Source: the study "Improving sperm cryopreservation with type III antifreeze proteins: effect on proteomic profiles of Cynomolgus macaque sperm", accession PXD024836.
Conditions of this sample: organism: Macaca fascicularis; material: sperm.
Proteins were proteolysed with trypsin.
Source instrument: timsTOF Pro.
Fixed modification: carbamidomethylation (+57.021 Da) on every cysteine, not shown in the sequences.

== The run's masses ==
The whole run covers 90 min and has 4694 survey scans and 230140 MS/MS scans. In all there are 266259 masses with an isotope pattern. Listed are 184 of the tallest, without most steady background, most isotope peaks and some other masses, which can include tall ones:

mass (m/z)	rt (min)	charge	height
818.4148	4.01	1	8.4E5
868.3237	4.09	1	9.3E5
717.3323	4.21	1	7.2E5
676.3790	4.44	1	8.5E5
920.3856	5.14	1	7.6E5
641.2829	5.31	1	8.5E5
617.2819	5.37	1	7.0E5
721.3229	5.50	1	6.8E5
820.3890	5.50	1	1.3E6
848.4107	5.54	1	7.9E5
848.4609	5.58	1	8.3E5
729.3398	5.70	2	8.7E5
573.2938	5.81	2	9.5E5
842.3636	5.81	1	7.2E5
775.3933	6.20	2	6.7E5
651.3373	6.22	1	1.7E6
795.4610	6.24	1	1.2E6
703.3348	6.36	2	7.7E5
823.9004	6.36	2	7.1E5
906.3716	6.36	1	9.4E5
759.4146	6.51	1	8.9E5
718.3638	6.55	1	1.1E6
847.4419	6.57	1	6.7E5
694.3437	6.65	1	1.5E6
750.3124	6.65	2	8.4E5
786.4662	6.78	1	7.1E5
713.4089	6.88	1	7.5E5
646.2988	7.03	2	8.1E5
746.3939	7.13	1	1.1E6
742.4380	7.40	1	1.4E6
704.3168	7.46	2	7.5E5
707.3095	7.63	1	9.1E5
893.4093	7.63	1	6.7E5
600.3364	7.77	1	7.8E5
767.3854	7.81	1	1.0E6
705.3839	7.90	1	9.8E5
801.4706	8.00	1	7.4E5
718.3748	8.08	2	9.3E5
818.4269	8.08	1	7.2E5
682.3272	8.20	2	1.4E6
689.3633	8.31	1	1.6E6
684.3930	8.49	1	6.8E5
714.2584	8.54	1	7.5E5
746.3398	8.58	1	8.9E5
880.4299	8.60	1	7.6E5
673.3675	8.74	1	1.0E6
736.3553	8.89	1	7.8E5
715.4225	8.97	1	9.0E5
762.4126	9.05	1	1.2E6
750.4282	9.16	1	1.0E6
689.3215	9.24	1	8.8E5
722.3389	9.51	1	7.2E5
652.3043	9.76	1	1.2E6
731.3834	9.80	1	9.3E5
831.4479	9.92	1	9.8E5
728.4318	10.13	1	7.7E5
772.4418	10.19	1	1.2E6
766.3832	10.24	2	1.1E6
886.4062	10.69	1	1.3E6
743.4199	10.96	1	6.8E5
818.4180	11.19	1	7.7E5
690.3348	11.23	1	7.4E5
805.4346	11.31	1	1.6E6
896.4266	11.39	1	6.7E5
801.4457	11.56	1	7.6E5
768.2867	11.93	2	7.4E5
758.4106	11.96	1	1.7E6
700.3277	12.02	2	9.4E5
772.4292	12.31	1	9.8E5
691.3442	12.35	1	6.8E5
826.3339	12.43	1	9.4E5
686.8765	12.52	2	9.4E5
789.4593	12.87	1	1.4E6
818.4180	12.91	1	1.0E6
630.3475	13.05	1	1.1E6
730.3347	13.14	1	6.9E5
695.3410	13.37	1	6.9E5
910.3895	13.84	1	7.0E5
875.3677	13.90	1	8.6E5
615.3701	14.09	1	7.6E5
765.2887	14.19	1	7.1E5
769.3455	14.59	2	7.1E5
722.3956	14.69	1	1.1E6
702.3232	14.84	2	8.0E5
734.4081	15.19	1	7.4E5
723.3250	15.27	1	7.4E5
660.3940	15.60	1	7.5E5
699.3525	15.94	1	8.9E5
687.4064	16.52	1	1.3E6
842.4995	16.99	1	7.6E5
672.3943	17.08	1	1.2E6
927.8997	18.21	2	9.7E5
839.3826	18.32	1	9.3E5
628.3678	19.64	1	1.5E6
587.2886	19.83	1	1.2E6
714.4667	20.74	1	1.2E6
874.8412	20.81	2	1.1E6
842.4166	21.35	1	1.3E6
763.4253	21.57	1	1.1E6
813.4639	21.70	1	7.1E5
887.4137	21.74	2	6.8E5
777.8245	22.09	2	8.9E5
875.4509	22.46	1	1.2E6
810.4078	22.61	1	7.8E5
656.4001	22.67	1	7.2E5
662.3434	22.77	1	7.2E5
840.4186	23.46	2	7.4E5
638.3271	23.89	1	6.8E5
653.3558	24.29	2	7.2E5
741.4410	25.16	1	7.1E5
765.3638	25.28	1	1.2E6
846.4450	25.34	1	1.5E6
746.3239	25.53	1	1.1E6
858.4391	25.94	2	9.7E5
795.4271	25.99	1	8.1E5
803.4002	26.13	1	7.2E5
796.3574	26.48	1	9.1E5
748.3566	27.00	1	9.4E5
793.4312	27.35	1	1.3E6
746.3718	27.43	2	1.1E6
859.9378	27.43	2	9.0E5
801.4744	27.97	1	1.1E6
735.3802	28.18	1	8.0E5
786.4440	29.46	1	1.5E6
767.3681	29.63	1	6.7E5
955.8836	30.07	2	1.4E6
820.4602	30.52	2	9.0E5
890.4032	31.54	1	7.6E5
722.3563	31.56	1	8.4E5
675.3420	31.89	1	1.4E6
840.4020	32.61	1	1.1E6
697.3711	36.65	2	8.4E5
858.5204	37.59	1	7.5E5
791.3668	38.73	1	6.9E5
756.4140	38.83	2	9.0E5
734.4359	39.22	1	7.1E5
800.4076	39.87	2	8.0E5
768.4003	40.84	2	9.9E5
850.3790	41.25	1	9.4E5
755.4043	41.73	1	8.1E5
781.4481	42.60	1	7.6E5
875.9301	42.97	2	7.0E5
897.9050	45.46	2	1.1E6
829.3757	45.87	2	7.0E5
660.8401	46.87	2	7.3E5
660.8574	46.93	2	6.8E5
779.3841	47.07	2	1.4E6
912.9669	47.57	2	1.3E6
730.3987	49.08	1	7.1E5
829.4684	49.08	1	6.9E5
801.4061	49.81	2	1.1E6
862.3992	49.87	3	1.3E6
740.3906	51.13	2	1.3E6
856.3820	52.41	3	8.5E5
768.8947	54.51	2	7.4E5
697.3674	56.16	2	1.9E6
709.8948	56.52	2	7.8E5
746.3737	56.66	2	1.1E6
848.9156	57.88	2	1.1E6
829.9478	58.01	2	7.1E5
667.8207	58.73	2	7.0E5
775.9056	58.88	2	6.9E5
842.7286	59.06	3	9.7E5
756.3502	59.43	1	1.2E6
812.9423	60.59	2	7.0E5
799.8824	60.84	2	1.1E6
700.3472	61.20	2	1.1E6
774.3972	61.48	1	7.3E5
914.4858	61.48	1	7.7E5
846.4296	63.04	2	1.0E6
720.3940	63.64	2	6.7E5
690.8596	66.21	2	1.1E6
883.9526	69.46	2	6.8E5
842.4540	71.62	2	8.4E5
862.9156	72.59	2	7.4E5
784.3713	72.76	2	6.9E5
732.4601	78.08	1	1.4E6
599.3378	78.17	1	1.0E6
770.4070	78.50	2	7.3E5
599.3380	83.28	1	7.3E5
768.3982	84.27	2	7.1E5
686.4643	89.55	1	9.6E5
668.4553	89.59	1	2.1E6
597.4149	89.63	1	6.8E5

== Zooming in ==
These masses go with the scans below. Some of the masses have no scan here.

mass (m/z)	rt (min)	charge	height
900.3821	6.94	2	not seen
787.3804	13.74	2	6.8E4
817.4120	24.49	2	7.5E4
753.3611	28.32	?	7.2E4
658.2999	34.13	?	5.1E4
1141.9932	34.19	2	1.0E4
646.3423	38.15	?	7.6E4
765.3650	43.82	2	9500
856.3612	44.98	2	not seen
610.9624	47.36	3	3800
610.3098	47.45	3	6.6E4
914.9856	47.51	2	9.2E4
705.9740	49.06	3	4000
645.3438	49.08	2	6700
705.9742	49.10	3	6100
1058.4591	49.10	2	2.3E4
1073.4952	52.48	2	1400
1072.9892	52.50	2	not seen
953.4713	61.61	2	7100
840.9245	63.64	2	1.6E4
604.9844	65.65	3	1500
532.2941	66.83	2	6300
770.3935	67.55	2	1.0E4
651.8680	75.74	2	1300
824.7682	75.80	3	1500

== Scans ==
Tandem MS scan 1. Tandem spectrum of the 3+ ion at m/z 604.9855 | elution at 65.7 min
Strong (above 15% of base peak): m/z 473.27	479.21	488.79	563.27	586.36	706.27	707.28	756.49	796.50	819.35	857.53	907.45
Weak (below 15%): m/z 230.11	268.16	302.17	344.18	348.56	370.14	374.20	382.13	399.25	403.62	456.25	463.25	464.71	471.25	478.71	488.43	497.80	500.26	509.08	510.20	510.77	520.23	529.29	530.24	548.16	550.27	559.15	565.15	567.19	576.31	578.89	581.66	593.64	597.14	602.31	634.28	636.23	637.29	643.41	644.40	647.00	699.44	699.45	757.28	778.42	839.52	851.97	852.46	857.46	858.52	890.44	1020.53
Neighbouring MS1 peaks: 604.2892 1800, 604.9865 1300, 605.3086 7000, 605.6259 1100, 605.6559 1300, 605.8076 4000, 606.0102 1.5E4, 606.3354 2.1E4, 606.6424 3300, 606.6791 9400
Identified fragments: 643.41 is y5 | 756.49 is y6 +L | 857.53 is y7 +T | 497.80 is y8²⁺ +H | 706.27 is b6 | 819.35 is b7 +I | 478.71 is b8²⁺ +H | 839.52 is y7-H2O | 488.79 is y8-H2O²⁺ | 520.23 is b9-H2O²⁺
Rank 1: DRFDGDIHTLELLLR - 0.90

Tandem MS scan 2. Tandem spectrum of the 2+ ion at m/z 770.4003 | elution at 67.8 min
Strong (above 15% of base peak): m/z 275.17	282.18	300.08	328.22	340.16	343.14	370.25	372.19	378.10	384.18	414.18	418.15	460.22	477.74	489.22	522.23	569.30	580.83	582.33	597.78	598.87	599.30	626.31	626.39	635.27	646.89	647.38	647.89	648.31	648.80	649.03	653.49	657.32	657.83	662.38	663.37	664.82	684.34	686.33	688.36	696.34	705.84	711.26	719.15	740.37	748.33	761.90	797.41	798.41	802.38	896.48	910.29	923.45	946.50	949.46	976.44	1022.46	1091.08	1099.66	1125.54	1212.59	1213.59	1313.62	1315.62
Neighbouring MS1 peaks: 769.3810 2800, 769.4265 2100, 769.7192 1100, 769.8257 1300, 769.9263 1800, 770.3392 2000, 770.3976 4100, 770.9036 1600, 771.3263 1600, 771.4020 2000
Identified fragments: 275.17 is y2 +QK | 569.30 is y4 +FF | 797.41 is y6 +ID | 896.48 is y7 +V | 1125.54 is y9 +ND | 1313.62 is y11 +TS | 657.32 is y11²⁺ | 328.22 is b3 +LLT | 648.31 is y11-H2O²⁺ | 648.80 is y11-NH3²⁺ | 626.31 is b6-H2O | 418.15 is int TSND
Rank 1: LLTSNDVIDFFQK - 0.99

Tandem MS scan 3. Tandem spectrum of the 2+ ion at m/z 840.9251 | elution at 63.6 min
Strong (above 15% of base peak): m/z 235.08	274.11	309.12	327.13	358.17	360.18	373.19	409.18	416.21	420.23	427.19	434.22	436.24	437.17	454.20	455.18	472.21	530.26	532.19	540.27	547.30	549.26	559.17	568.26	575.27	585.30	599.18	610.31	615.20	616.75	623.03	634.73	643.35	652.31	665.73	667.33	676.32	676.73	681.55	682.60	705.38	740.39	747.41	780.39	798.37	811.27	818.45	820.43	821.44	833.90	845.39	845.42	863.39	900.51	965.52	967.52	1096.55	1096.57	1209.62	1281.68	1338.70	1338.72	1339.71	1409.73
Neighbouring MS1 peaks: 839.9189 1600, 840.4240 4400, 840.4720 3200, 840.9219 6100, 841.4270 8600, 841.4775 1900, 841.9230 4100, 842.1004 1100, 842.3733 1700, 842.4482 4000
Identified fragments: 434.22 is y4 | 547.30 is y5 +I | 747.41 is y7 +TV | 818.45 is y8 +A | 965.52 is y9 +F | 1096.57 is y10 +M | 1209.62 is y11 +L | 740.39 is y15²⁺ | 472.21 is b6 | 585.30 is b7 +L | 863.39 is b9 +MF | 416.21 is y4-H2O | 540.27 is y10-NH3²⁺ | 327.13 is b4-NH3 | 454.20 is b6-H2O | 455.18 is b6-NH3 | 568.26 is b7-NH3 | 845.39 is b9-H2O | 373.19 is int GALM
Rank 1: SNAAGALMFATVITEGK - 0.99

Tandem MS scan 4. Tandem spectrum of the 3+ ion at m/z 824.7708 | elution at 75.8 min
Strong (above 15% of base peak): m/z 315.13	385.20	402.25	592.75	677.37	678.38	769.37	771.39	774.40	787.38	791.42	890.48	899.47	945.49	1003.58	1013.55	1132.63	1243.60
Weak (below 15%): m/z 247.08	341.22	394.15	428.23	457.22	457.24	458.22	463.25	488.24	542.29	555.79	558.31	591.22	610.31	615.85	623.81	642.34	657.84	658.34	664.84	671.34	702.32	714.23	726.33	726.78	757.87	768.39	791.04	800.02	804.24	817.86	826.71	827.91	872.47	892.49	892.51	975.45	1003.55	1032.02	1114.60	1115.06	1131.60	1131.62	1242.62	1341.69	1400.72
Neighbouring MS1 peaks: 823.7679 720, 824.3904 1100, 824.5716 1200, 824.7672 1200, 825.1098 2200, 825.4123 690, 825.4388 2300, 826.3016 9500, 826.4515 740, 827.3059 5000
Identified fragments: 463.25 is y4 | 677.37 is y6 +TL | 791.42 is y7 +N | 890.48 is y8 +V | 1003.58 is y9 +L | 1131.62 is y10 +Q | 615.85 is y11²⁺ +V | 341.22 is b3 +LLN | 642.34 is b6 +EAT | 899.47 is b9 +GSL | 1242.62 is b12 +LDD | 1341.69 is b13 +V | 774.40 is y7-NH3 | 872.47 is y8-H2O | 1114.60 is y10-NH3 | 664.84 is y12-NH3²⁺ | 1115.06 is y21-NH3²⁺ | 768.39 is b8-H2O | 769.37 is b8-NH3 | 315.13 is int NEA | 457.22 is int LLDD | 457.24 is int NTLQ
Rank 1: LLNEATGSLLDDVQLVNTLQTSK - 0.90

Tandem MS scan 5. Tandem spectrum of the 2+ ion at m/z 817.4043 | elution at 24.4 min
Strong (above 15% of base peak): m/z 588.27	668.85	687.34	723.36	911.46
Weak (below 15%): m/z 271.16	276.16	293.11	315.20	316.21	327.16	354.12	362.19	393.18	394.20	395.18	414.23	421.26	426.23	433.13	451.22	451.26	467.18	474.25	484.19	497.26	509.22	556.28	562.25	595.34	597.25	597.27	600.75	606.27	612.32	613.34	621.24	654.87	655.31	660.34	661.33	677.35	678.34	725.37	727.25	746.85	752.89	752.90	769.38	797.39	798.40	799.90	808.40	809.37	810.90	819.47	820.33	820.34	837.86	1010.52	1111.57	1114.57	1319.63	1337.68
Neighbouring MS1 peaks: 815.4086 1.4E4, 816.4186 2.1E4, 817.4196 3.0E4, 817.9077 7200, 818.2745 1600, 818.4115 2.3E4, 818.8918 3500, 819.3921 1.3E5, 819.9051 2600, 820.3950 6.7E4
Identified fragments: 315.20 is y3 +PAK | 911.46 is y8 | 1010.52 is y9 +V | 1111.57 is y10 +T | 668.85 is y12²⁺ +PQ | 752.89 is y14²⁺ +PA | 723.36 is b7 | 1319.63 is b12 | 808.40 is prec-H2O²⁺ | 327.16 is int PQT | 394.20 is int PAPQ | 426.23 is int PQTV
Rank 1: EPAPQTVPPCELPAK - 0.90

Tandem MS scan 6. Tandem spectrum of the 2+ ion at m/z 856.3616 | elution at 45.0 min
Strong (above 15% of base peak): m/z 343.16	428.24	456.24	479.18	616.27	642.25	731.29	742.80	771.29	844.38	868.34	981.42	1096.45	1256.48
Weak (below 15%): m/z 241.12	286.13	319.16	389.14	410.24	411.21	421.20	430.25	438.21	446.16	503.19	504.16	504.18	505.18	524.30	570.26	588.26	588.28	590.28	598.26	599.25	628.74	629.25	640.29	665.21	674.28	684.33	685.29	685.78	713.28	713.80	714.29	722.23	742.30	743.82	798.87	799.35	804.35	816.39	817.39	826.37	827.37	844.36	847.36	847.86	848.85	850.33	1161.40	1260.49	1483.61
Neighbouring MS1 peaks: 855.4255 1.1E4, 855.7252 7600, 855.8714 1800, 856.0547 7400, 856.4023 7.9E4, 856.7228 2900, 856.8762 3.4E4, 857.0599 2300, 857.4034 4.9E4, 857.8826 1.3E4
Identified fragments: 319.16 is y3 +DGK | 479.18 is y4 +C | 642.25 is y5 +Y | 771.29 is y6 +E | 868.34 is y7 +P | 981.42 is y8 +L | 1096.45 is y9 +D | 1256.48 is y10 +C | 628.74 is y10²⁺ | 685.29 is y11²⁺ +I | 713.80 is y12²⁺ +G | 1483.61 is y13 +G | 742.30 is y13²⁺ | 286.13 is b3 +DLG | 343.16 is b4 +G | 456.24 is b5 +I | 616.27 is b6 +C | 731.29 is b7 +D | 844.38 is b8 +L | 850.33 is y7-H2O | 598.26 is b6-H2O | 713.28 is b7-H2O | 826.37 is b8-H2O | 428.24 is a5 | 588.28 is a6 | 847.36 is prec-H2O²⁺ | 847.86 is prec-NH3²⁺ | 389.14 is int ICD | 446.16 is int GICD | 665.21 is int PEYCD
Rank 1: DLGGICDLPEYCDGK - 0.99

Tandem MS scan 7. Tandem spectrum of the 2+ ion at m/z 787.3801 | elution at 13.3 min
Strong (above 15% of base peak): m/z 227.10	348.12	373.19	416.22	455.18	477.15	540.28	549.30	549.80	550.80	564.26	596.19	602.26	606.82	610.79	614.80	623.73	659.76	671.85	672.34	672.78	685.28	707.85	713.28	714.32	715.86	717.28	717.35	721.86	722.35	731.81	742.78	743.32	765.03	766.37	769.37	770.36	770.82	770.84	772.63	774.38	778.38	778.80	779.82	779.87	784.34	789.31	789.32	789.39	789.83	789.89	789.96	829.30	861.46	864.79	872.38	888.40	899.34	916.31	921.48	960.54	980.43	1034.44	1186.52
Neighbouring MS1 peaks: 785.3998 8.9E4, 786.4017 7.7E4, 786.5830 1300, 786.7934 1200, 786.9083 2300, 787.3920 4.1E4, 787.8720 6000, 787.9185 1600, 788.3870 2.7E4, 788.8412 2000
Identified fragments: 861.46 is y8 | 960.54 is y9 +V | 549.30 is y10²⁺ +H | 606.82 is y11²⁺ +N(+0.98) | 721.86 is y13²⁺ +TE | 713.28 is b6 | 778.38 is prec-H2O²⁺
Rank 1: MTEN(+0.98)HVSQASVTIR - 0.75

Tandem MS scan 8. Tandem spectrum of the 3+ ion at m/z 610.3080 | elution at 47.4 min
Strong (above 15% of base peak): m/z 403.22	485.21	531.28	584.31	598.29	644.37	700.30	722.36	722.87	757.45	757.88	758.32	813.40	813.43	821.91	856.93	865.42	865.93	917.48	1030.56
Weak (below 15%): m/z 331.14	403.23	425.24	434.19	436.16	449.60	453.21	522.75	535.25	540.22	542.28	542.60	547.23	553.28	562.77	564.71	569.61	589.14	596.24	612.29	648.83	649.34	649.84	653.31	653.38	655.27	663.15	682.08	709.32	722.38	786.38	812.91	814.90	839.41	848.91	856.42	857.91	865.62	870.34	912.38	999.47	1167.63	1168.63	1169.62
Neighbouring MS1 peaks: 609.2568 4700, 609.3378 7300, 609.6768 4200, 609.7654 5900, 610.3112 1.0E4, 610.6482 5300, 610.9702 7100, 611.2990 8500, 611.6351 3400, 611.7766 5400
Identified fragments: 403.23 is y3 +EVR | 531.28 is y4 +Q | 644.37 is y5 +L | 757.45 is y6 +L | 917.48 is y7 +C | 1030.56 is y8 +L | 1167.63 is y9 +H | 584.31 is y9²⁺ | 648.83 is y10²⁺ +E | 722.38 is y11²⁺ +F | 757.88 is y12²⁺ +A | 821.91 is y13²⁺ +Q | 865.42 is y14²⁺ +S | 649.84 is b11²⁺ | 812.91 is y13-H2O²⁺ | 813.40 is y13-NH3²⁺ | 856.42 is y14-H2O²⁺ | 856.93 is y14-NH3²⁺ | 485.21 is int AFEH | 540.22 is int EHLC | 865.93 is y14²⁺ M+1 | 1168.63 is y9 M+1
Rank 1: VSQAFEHLCLLQEVR - 0.99

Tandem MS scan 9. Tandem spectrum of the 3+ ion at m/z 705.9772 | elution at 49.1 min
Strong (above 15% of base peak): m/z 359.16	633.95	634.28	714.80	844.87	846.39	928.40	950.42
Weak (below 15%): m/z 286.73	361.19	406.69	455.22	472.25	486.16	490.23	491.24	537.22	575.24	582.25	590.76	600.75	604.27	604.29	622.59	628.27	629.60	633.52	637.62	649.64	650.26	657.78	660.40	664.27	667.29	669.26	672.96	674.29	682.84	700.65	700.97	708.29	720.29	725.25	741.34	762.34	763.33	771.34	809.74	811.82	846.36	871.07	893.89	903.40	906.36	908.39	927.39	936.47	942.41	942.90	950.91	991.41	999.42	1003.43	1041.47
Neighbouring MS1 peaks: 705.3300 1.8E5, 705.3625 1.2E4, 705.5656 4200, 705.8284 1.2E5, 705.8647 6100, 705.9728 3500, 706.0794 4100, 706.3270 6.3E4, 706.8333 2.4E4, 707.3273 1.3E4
Identified fragments: 361.19 is y2 +WR | 490.23 is y3 +E | 604.29 is y4 +N | 741.34 is y5 +H | 406.69 is y6²⁺ +A | 927.39 is y7 +D | 600.75 is y9²⁺ +CL | 657.78 is y10²⁺ +N | 714.80 is y11²⁺ +N | 771.34 is y12²⁺ +I | 844.87 is y13²⁺ +F | 950.42 is y15²⁺ +PN | 633.95 is y15³⁺ | 575.24 is b5 | 762.34 is y12-H2O²⁺ | 999.42 is y16-NH3²⁺ | 359.16 is int PNF | 472.25 is int PNFI | 634.28 is y15³⁺ M+1
Rank 1: TDPNFINNCLDAHNEWR - 0.99

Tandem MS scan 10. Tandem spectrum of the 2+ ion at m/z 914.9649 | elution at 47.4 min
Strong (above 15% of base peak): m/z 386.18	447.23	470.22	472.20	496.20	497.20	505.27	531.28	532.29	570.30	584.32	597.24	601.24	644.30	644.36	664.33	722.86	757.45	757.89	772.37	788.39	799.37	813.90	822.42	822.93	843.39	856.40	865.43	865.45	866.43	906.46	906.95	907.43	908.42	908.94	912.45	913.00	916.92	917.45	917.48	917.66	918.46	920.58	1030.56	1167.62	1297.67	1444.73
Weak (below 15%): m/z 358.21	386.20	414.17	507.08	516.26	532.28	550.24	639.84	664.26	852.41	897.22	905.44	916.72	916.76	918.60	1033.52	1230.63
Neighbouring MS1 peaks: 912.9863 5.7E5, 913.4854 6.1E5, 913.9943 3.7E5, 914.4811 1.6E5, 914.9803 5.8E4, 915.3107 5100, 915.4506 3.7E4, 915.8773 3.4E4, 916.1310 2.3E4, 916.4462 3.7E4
The same neutral mass as scan 8, in a different charge state and at about the same time. Recurring here: that scan's y5, y6, y7, y8, y9, y9²⁺, y12²⁺ and y14²⁺.
Identified fragments: 531.28 is y4 | 644.36 is y5 +L | 757.45 is y6 +L | 917.48 is y7 +C | 1030.56 is y8 +L | 1167.62 is y9 +H | 584.32 is y9²⁺ | 757.89 is y12²⁺ +AFE | 865.43 is y14²⁺ +SQ | 386.20 is b4 | 799.37 is b7 +FEH | 912.45 is b8 +L | 639.84 is y10-H2O²⁺ | 644.30 is b6-H2O | 358.21 is a4 | 906.46 is prec-NH3²⁺
Rank 1: VSQAFEHLCLLQEVR - 0.99

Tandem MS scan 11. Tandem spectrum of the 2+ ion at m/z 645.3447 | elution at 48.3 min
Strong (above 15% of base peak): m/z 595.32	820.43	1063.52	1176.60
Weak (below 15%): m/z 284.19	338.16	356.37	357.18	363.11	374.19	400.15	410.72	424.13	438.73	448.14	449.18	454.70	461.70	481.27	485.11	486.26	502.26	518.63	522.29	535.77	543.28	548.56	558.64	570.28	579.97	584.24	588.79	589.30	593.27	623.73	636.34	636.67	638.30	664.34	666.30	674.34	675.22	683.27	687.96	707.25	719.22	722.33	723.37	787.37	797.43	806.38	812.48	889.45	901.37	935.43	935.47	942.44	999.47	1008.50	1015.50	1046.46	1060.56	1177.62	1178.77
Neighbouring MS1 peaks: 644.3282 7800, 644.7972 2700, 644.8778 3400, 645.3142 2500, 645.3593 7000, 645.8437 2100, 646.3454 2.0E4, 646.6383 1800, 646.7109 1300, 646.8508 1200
Identified fragments: 595.32 is y5 | 820.43 is y7 +PQ | 410.72 is y7²⁺ | 1063.52 is y10 +GAD | 1176.60 is y11 +L | 284.19 is b3 +ILG | 636.34 is prec-H2O²⁺ | 357.18 is int LGAD
Rank 1: ILGADPQFGLMK - 0.99

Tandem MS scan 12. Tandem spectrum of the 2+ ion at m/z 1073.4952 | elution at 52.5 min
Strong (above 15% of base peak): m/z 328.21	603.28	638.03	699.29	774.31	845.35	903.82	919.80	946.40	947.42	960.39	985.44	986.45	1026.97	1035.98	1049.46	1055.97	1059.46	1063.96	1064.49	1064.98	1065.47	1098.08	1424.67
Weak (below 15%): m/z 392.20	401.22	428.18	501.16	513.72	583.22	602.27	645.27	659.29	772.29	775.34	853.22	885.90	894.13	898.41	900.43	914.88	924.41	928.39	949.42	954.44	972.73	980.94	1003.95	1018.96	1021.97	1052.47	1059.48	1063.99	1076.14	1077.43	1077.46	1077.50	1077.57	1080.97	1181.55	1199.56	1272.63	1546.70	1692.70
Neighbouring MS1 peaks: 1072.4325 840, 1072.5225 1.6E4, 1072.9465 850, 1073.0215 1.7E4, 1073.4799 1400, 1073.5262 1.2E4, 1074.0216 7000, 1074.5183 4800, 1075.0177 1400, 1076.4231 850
Identified fragments: 602.27 is y6 | 659.29 is y7 +G | 774.31 is y8 +N(+0.98) | 845.35 is y9 +A | 946.40 is y10 +T | 1059.48 is y11 +I | 980.94 is y19²⁺ | 898.41 is b8 | 985.44 is b9 +S | 1199.56 is b11 +TI | 928.39 is y10-H2O | 914.88 is y18-H2O²⁺ | 603.28 is b6-NH3 | 1181.55 is b11-H2O | 1026.97 is b20-NH3²⁺ | 1063.99 is prec-H2O²⁺ | 1064.49 is prec-NH3²⁺ | 428.18 is int PENS | 986.45 is b9 M+1
Rank 1: ALNPSHFMSTITAN(+0.98)GPENSVG with an M+1 precursor - 0.90

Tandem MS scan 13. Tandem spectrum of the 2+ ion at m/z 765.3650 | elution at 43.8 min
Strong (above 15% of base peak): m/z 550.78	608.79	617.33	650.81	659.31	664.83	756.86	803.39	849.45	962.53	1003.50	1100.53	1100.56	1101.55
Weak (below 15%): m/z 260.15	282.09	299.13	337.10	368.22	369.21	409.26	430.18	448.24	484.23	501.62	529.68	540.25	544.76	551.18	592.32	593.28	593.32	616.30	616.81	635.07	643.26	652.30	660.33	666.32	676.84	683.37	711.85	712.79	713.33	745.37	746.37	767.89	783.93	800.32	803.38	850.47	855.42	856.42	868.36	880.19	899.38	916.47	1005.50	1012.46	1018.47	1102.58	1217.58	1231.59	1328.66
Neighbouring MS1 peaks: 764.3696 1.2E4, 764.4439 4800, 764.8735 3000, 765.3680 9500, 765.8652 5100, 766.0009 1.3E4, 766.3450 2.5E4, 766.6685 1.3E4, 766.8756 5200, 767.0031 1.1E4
Identified fragments: 617.33 is y5 | 746.37 is y6 +E | 803.39 is y7 +G | 916.47 is y8 +L | 1003.50 is y9 +S | 1100.56 is y10 +P | 550.78 is y10²⁺ | 1231.59 is y11 +M | 616.30 is y11²⁺ | 1328.66 is y12 +P | 664.83 is y12²⁺ | 299.13 is b3 +NSP | 430.18 is b4 +M | 756.86 is prec-NH3²⁺ | 484.23 is int PSLGE
Rank 1: NSPMPSLGEPLMEK - 0.99

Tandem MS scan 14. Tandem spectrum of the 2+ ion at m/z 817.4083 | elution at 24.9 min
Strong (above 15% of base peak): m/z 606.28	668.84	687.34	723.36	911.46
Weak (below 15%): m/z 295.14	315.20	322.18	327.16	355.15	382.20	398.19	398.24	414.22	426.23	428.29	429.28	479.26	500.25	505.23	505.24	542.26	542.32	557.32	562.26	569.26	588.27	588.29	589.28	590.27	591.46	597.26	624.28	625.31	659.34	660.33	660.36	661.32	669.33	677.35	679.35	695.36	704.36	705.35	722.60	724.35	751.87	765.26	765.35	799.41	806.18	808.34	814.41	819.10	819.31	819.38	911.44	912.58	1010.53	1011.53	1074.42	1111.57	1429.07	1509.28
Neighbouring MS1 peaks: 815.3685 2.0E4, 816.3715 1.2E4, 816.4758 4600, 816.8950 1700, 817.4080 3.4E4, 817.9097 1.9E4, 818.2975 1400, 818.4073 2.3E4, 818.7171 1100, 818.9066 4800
The same precursor as scan 5. The peaks in common include scan 5's b7, y3, y8, y9, y10 and y12²⁺.
Identified fragments: 315.20 is y3 +PAK | 557.32 is y5 +EL | 814.41 is y7 +PC | 911.46 is y8 +P | 1010.53 is y9 +V | 1111.57 is y10 +T | 668.84 is y12²⁺ +PQ | 704.36 is y13²⁺ +A | 624.28 is b6 | 723.36 is b7 +V | 660.33 is y12-NH3²⁺ | 695.36 is y13-H2O²⁺ | 505.24 is b5-H2O | 606.28 is b6-H2O | 705.35 is b7-H2O | 426.23 is int PQTV
Rank 1: EPAPQTVPPCELPAK - 0.99

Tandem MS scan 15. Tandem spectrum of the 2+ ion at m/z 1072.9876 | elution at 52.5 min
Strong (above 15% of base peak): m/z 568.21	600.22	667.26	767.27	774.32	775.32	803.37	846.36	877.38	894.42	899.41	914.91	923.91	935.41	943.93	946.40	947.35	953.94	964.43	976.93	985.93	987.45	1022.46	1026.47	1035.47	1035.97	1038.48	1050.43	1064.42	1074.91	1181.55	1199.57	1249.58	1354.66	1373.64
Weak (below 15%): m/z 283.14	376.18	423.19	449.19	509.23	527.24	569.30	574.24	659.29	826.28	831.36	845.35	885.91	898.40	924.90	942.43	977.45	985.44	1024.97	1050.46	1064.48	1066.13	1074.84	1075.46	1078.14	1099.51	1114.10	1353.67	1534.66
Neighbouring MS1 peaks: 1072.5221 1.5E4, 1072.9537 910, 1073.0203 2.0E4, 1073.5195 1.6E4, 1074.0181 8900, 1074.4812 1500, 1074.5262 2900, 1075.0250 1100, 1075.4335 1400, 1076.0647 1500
Identified fragments: 376.18 is y4 | 659.29 is y7 +GPE | 774.32 is y8 +N(+0.98) | 845.35 is y9 +A | 946.40 is y10 +T | 923.91 is y18²⁺ | 898.40 is b8 | 985.44 is b9 +S | 1199.57 is b11 +TI | 942.43 is b18²⁺ | 985.93 is b19²⁺ +S | 1035.47 is b20²⁺ +V | 914.91 is y18-H2O²⁺ | 1181.55 is b11-H2O | 976.93 is b19-H2O²⁺ | 1026.47 is b20-H2O²⁺ | 1064.48 is prec-NH3²⁺ | 527.24 is int PENSV | 1035.97 is b20²⁺ M+1
Rank 1: ALNPSHFMSTITAN(+0.98)GPENSVG - 0.98

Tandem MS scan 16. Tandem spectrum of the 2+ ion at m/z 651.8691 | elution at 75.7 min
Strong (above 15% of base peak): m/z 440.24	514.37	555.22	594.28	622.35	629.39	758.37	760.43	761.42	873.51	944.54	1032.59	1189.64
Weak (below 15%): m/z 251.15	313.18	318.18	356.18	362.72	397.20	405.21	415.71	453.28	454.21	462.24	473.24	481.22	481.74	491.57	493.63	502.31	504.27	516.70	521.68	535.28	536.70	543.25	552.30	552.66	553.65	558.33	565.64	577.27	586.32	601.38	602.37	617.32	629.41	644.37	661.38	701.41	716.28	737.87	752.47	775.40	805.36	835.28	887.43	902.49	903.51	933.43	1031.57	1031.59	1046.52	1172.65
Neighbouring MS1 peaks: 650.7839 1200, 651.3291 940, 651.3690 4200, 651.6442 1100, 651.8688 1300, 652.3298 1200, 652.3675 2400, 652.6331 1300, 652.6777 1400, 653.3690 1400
Identified fragments: 514.37 is y4 | 629.39 is y5 +D | 760.43 is y6 +M | 873.51 is y7 +I | 944.54 is y8 +A | 1031.59 is y9 +S | 1189.64 is y11 +GT | 586.32 is y11-H2O²⁺
Rank 1: IGTSAIMDLLLR - 0.99

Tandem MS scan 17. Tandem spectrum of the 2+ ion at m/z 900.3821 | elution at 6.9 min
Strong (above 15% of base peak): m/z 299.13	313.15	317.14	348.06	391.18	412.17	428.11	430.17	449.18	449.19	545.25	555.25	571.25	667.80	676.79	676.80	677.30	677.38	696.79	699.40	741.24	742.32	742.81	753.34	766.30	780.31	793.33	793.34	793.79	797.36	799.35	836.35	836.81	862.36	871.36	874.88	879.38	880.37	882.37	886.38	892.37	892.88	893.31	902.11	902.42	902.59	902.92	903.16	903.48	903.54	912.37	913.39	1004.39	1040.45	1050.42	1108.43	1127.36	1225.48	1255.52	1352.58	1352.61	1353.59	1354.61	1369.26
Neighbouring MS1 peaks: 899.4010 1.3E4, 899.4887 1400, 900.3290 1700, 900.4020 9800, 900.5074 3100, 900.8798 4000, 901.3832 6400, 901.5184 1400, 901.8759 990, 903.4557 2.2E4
Identified fragments: 391.18 is y3 +EDK | 797.36 is y6 +KDY | 1040.45 is y8 +QD | 571.25 is y9²⁺ +T | 1255.52 is y10 +N | 1352.61 is y11 +P | 676.80 is y11²⁺ | 742.32 is y12²⁺ +M | 667.80 is y11-H2O²⁺ | 299.13 is b3-H2O | 871.36 is b8-NH3 | 696.79 is b12-NH3²⁺ | 313.15 is int PNT | 742.81 is y12²⁺ M+1
Rank 1: SQTMPNTQDKDYEDK - 0.98

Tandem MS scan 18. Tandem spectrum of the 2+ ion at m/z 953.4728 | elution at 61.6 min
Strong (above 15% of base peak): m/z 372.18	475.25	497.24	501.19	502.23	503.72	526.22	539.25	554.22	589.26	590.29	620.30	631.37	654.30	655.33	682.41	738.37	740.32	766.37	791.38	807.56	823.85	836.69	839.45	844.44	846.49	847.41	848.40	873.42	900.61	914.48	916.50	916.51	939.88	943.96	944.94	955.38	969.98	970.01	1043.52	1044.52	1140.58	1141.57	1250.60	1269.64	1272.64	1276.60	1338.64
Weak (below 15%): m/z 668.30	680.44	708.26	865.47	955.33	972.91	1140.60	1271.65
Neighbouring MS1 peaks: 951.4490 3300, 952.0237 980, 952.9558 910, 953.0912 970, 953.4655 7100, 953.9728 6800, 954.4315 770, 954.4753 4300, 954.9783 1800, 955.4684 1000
Identified fragments: 631.37 is y5 | 914.48 is y8 +APD | 1043.52 is y9 +E | 1140.58 is y10 +P | 847.41 is y14²⁺ | 475.25 is b4 | 766.37 is b6 +YQ | 620.30 is b5-H2O | 738.37 is a6 | 1044.52 is y9 M+1
Rank 1: VLFDYQPEAPDELTLR - 0.90

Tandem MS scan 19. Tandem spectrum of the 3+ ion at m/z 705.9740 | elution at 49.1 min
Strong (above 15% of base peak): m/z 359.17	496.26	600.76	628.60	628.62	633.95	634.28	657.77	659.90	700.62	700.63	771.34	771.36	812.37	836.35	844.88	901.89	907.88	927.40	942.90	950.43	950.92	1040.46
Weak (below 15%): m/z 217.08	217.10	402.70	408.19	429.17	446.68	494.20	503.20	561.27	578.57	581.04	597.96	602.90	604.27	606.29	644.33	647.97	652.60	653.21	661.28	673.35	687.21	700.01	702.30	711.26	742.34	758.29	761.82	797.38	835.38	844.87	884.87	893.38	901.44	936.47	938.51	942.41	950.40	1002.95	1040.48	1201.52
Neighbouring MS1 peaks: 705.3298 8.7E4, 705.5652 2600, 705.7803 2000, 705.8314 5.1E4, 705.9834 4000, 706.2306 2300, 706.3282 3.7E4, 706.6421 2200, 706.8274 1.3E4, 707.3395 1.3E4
Same precursor as scan 9 and at about the same time. The peaks in common include that scan's y4, y7, y9²⁺, y10²⁺, y12²⁺, y13²⁺, y15²⁺ and y15³⁺.
Identified fragments: 604.27 is y4 | 812.37 is y6 +AH | 927.40 is y7 +D | 1040.48 is y8 +L | 600.76 is y9²⁺ +C | 657.77 is y10²⁺ +N | 771.36 is y12²⁺ +IN | 844.88 is y13²⁺ +F | 901.89 is y14²⁺ +N | 950.43 is y15²⁺ +P | 633.95 is y15³⁺ | 217.08 is b2 +TD | 836.35 is y13-NH3²⁺ | 893.38 is y14-NH3²⁺ | 359.17 is int PNF
Rank 1: TDPNFINNCLDAHNEWR - 0.99

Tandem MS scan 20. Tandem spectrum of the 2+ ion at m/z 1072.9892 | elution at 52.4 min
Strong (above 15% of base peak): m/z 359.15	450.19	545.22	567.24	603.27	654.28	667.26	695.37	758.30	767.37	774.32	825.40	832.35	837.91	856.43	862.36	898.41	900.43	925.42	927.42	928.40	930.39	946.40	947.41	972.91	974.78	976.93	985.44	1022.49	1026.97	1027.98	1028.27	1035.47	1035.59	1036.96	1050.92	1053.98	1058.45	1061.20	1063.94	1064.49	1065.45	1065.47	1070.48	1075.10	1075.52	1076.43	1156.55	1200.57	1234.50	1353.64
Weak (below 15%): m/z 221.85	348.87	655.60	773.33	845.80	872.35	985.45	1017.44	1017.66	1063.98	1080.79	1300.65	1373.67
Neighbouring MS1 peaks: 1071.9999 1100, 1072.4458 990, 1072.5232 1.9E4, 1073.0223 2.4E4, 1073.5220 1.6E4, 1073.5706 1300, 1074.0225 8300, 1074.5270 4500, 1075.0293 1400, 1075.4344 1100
Same precursor as scan 15 and at about the same time. Recurring here: scan 15's b8, b9, b20²⁺, y8 and y10.
Identified fragments: 774.32 is y8 | 946.40 is y10 +TA | 767.37 is b7 | 898.41 is b8 +M | 985.45 is b9 +S | 1300.65 is b12 +TIT | 1035.47 is b20²⁺ | 359.15 is y4-NH3 | 928.40 is y10-H2O | 603.27 is b6-NH3 | 1353.64 is b13-H2O | 976.93 is b19-H2O²⁺ | 1026.97 is b20-NH3²⁺ | 1063.98 is prec-H2O²⁺ | 1064.49 is prec-NH3²⁺
Rank 1: ALNPSHFMSTITAN(+0.98)GPENSVG - 0.55; ALNPSHFMSTITANGPEN(+0.98)SVG - 0.25
The site of the modification is ambiguous.

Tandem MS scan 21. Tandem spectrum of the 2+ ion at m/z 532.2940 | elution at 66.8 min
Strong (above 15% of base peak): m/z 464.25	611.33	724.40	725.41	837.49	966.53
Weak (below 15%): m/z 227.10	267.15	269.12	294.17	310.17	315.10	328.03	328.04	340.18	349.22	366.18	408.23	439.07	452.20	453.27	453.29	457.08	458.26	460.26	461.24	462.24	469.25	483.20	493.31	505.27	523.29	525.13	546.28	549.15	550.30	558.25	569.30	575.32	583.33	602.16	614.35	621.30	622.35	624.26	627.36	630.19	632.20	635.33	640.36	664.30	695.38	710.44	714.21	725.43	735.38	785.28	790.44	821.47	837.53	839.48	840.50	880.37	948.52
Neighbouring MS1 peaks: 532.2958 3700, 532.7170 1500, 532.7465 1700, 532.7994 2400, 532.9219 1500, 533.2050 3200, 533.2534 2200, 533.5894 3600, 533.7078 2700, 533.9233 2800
Identified fragments: 464.25 is y4 | 611.33 is y5 +F | 724.40 is y6 +L | 837.49 is y7 +L | 966.53 is y8 +E | 227.10 is b2 +PE | 340.18 is b3 +L | 453.27 is b4 +L | 948.52 is y8-H2O | 523.29 is prec-H2O²⁺ | 366.18 is int FFA
Rank 1: PELLFFAAR - 0.99

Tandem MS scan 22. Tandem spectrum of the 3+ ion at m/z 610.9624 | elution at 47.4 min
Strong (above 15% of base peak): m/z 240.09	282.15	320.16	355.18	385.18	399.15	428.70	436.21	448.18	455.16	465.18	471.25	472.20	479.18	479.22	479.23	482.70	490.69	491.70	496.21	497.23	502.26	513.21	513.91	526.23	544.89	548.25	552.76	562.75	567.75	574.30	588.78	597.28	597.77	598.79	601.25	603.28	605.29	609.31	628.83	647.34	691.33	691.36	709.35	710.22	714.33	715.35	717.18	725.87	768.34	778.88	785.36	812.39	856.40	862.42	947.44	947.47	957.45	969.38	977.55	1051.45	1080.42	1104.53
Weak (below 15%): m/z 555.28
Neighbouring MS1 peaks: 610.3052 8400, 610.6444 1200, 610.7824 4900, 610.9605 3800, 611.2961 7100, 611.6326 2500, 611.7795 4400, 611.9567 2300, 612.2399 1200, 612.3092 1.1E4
Identified fragments: 472.20 is y3 +HCR | 601.25 is y4 +E | 714.33 is y5 +L | 785.36 is y6 +A | 856.40 is y7 +A | 428.70 is y7²⁺ | 957.45 is y8 +T | 479.23 is y8²⁺ | 1104.53 is y9 +F | 552.76 is y9²⁺ | 603.28 is y10²⁺ +T | 385.18 is b3 +QQQ | 768.34 is y6-NH3 | 715.35 is y12-NH3²⁺ | 778.88 is y13-H2O²⁺ | 240.09 is b2-NH3 | 496.21 is b4-NH3 | 709.35 is b6-H2O | 605.29 is prec-NH3³⁺ | 320.16 is int FTA | 471.25 is int QQLT
Rank 1: QQQQLTFTAALEHCR - 0.99

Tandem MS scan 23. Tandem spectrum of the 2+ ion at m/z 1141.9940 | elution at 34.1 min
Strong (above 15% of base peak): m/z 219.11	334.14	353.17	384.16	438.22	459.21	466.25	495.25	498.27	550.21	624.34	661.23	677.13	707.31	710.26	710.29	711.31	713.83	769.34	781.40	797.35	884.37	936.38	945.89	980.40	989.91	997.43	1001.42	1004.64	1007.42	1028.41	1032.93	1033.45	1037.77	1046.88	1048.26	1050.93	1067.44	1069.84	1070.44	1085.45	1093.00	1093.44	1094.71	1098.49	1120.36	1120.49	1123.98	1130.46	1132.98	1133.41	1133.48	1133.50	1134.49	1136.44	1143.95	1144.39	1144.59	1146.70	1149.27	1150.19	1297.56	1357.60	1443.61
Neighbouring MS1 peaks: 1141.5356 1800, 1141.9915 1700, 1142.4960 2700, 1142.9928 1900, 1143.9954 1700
Identified fragments: no ion series assigned
Rank 1: unidentified

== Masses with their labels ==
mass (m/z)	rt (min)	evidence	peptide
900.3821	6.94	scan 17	SQTMPNTQDKDYEDK
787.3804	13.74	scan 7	MTEN(+0.98)HVSQASVTIR (uncertain)
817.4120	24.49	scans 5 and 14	EPAPQTVPPCELPAK
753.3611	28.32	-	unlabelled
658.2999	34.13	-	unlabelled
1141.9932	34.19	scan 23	unlabelled
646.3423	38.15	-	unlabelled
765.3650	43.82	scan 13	NSPMPSLGEPLMEK
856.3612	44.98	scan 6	DLGGICDLPEYCDGK
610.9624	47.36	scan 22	QQQQLTFTAALEHCR
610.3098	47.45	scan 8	VSQAFEHLCLLQEVR
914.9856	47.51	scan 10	VSQAFEHLCLLQEVR
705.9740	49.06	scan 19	TDPNFINNCLDAHNEWR
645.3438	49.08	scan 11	ILGADPQFGLMK
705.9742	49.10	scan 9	TDPNFINNCLDAHNEWR
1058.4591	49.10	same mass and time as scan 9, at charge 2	TDPNFINNCLDAHNEWR
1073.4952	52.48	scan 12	ALNPSHFMSTITAN(+0.98)GPENSVG with an M+1 precursor
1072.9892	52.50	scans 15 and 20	ALNPSHFMSTITAN(+0.98)GPENSVG
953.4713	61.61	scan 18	VLFDYQPEAPDELTLR
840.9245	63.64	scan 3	SNAAGALMFATVITEGK
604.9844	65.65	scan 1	DRFDGDIHTLELLLR
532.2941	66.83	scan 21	PELLFFAAR
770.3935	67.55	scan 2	LLTSNDVIDFFQK
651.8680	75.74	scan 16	IGTSAIMDLLLR
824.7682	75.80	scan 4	LLNEATGSLLDDVQLVNTLQTSK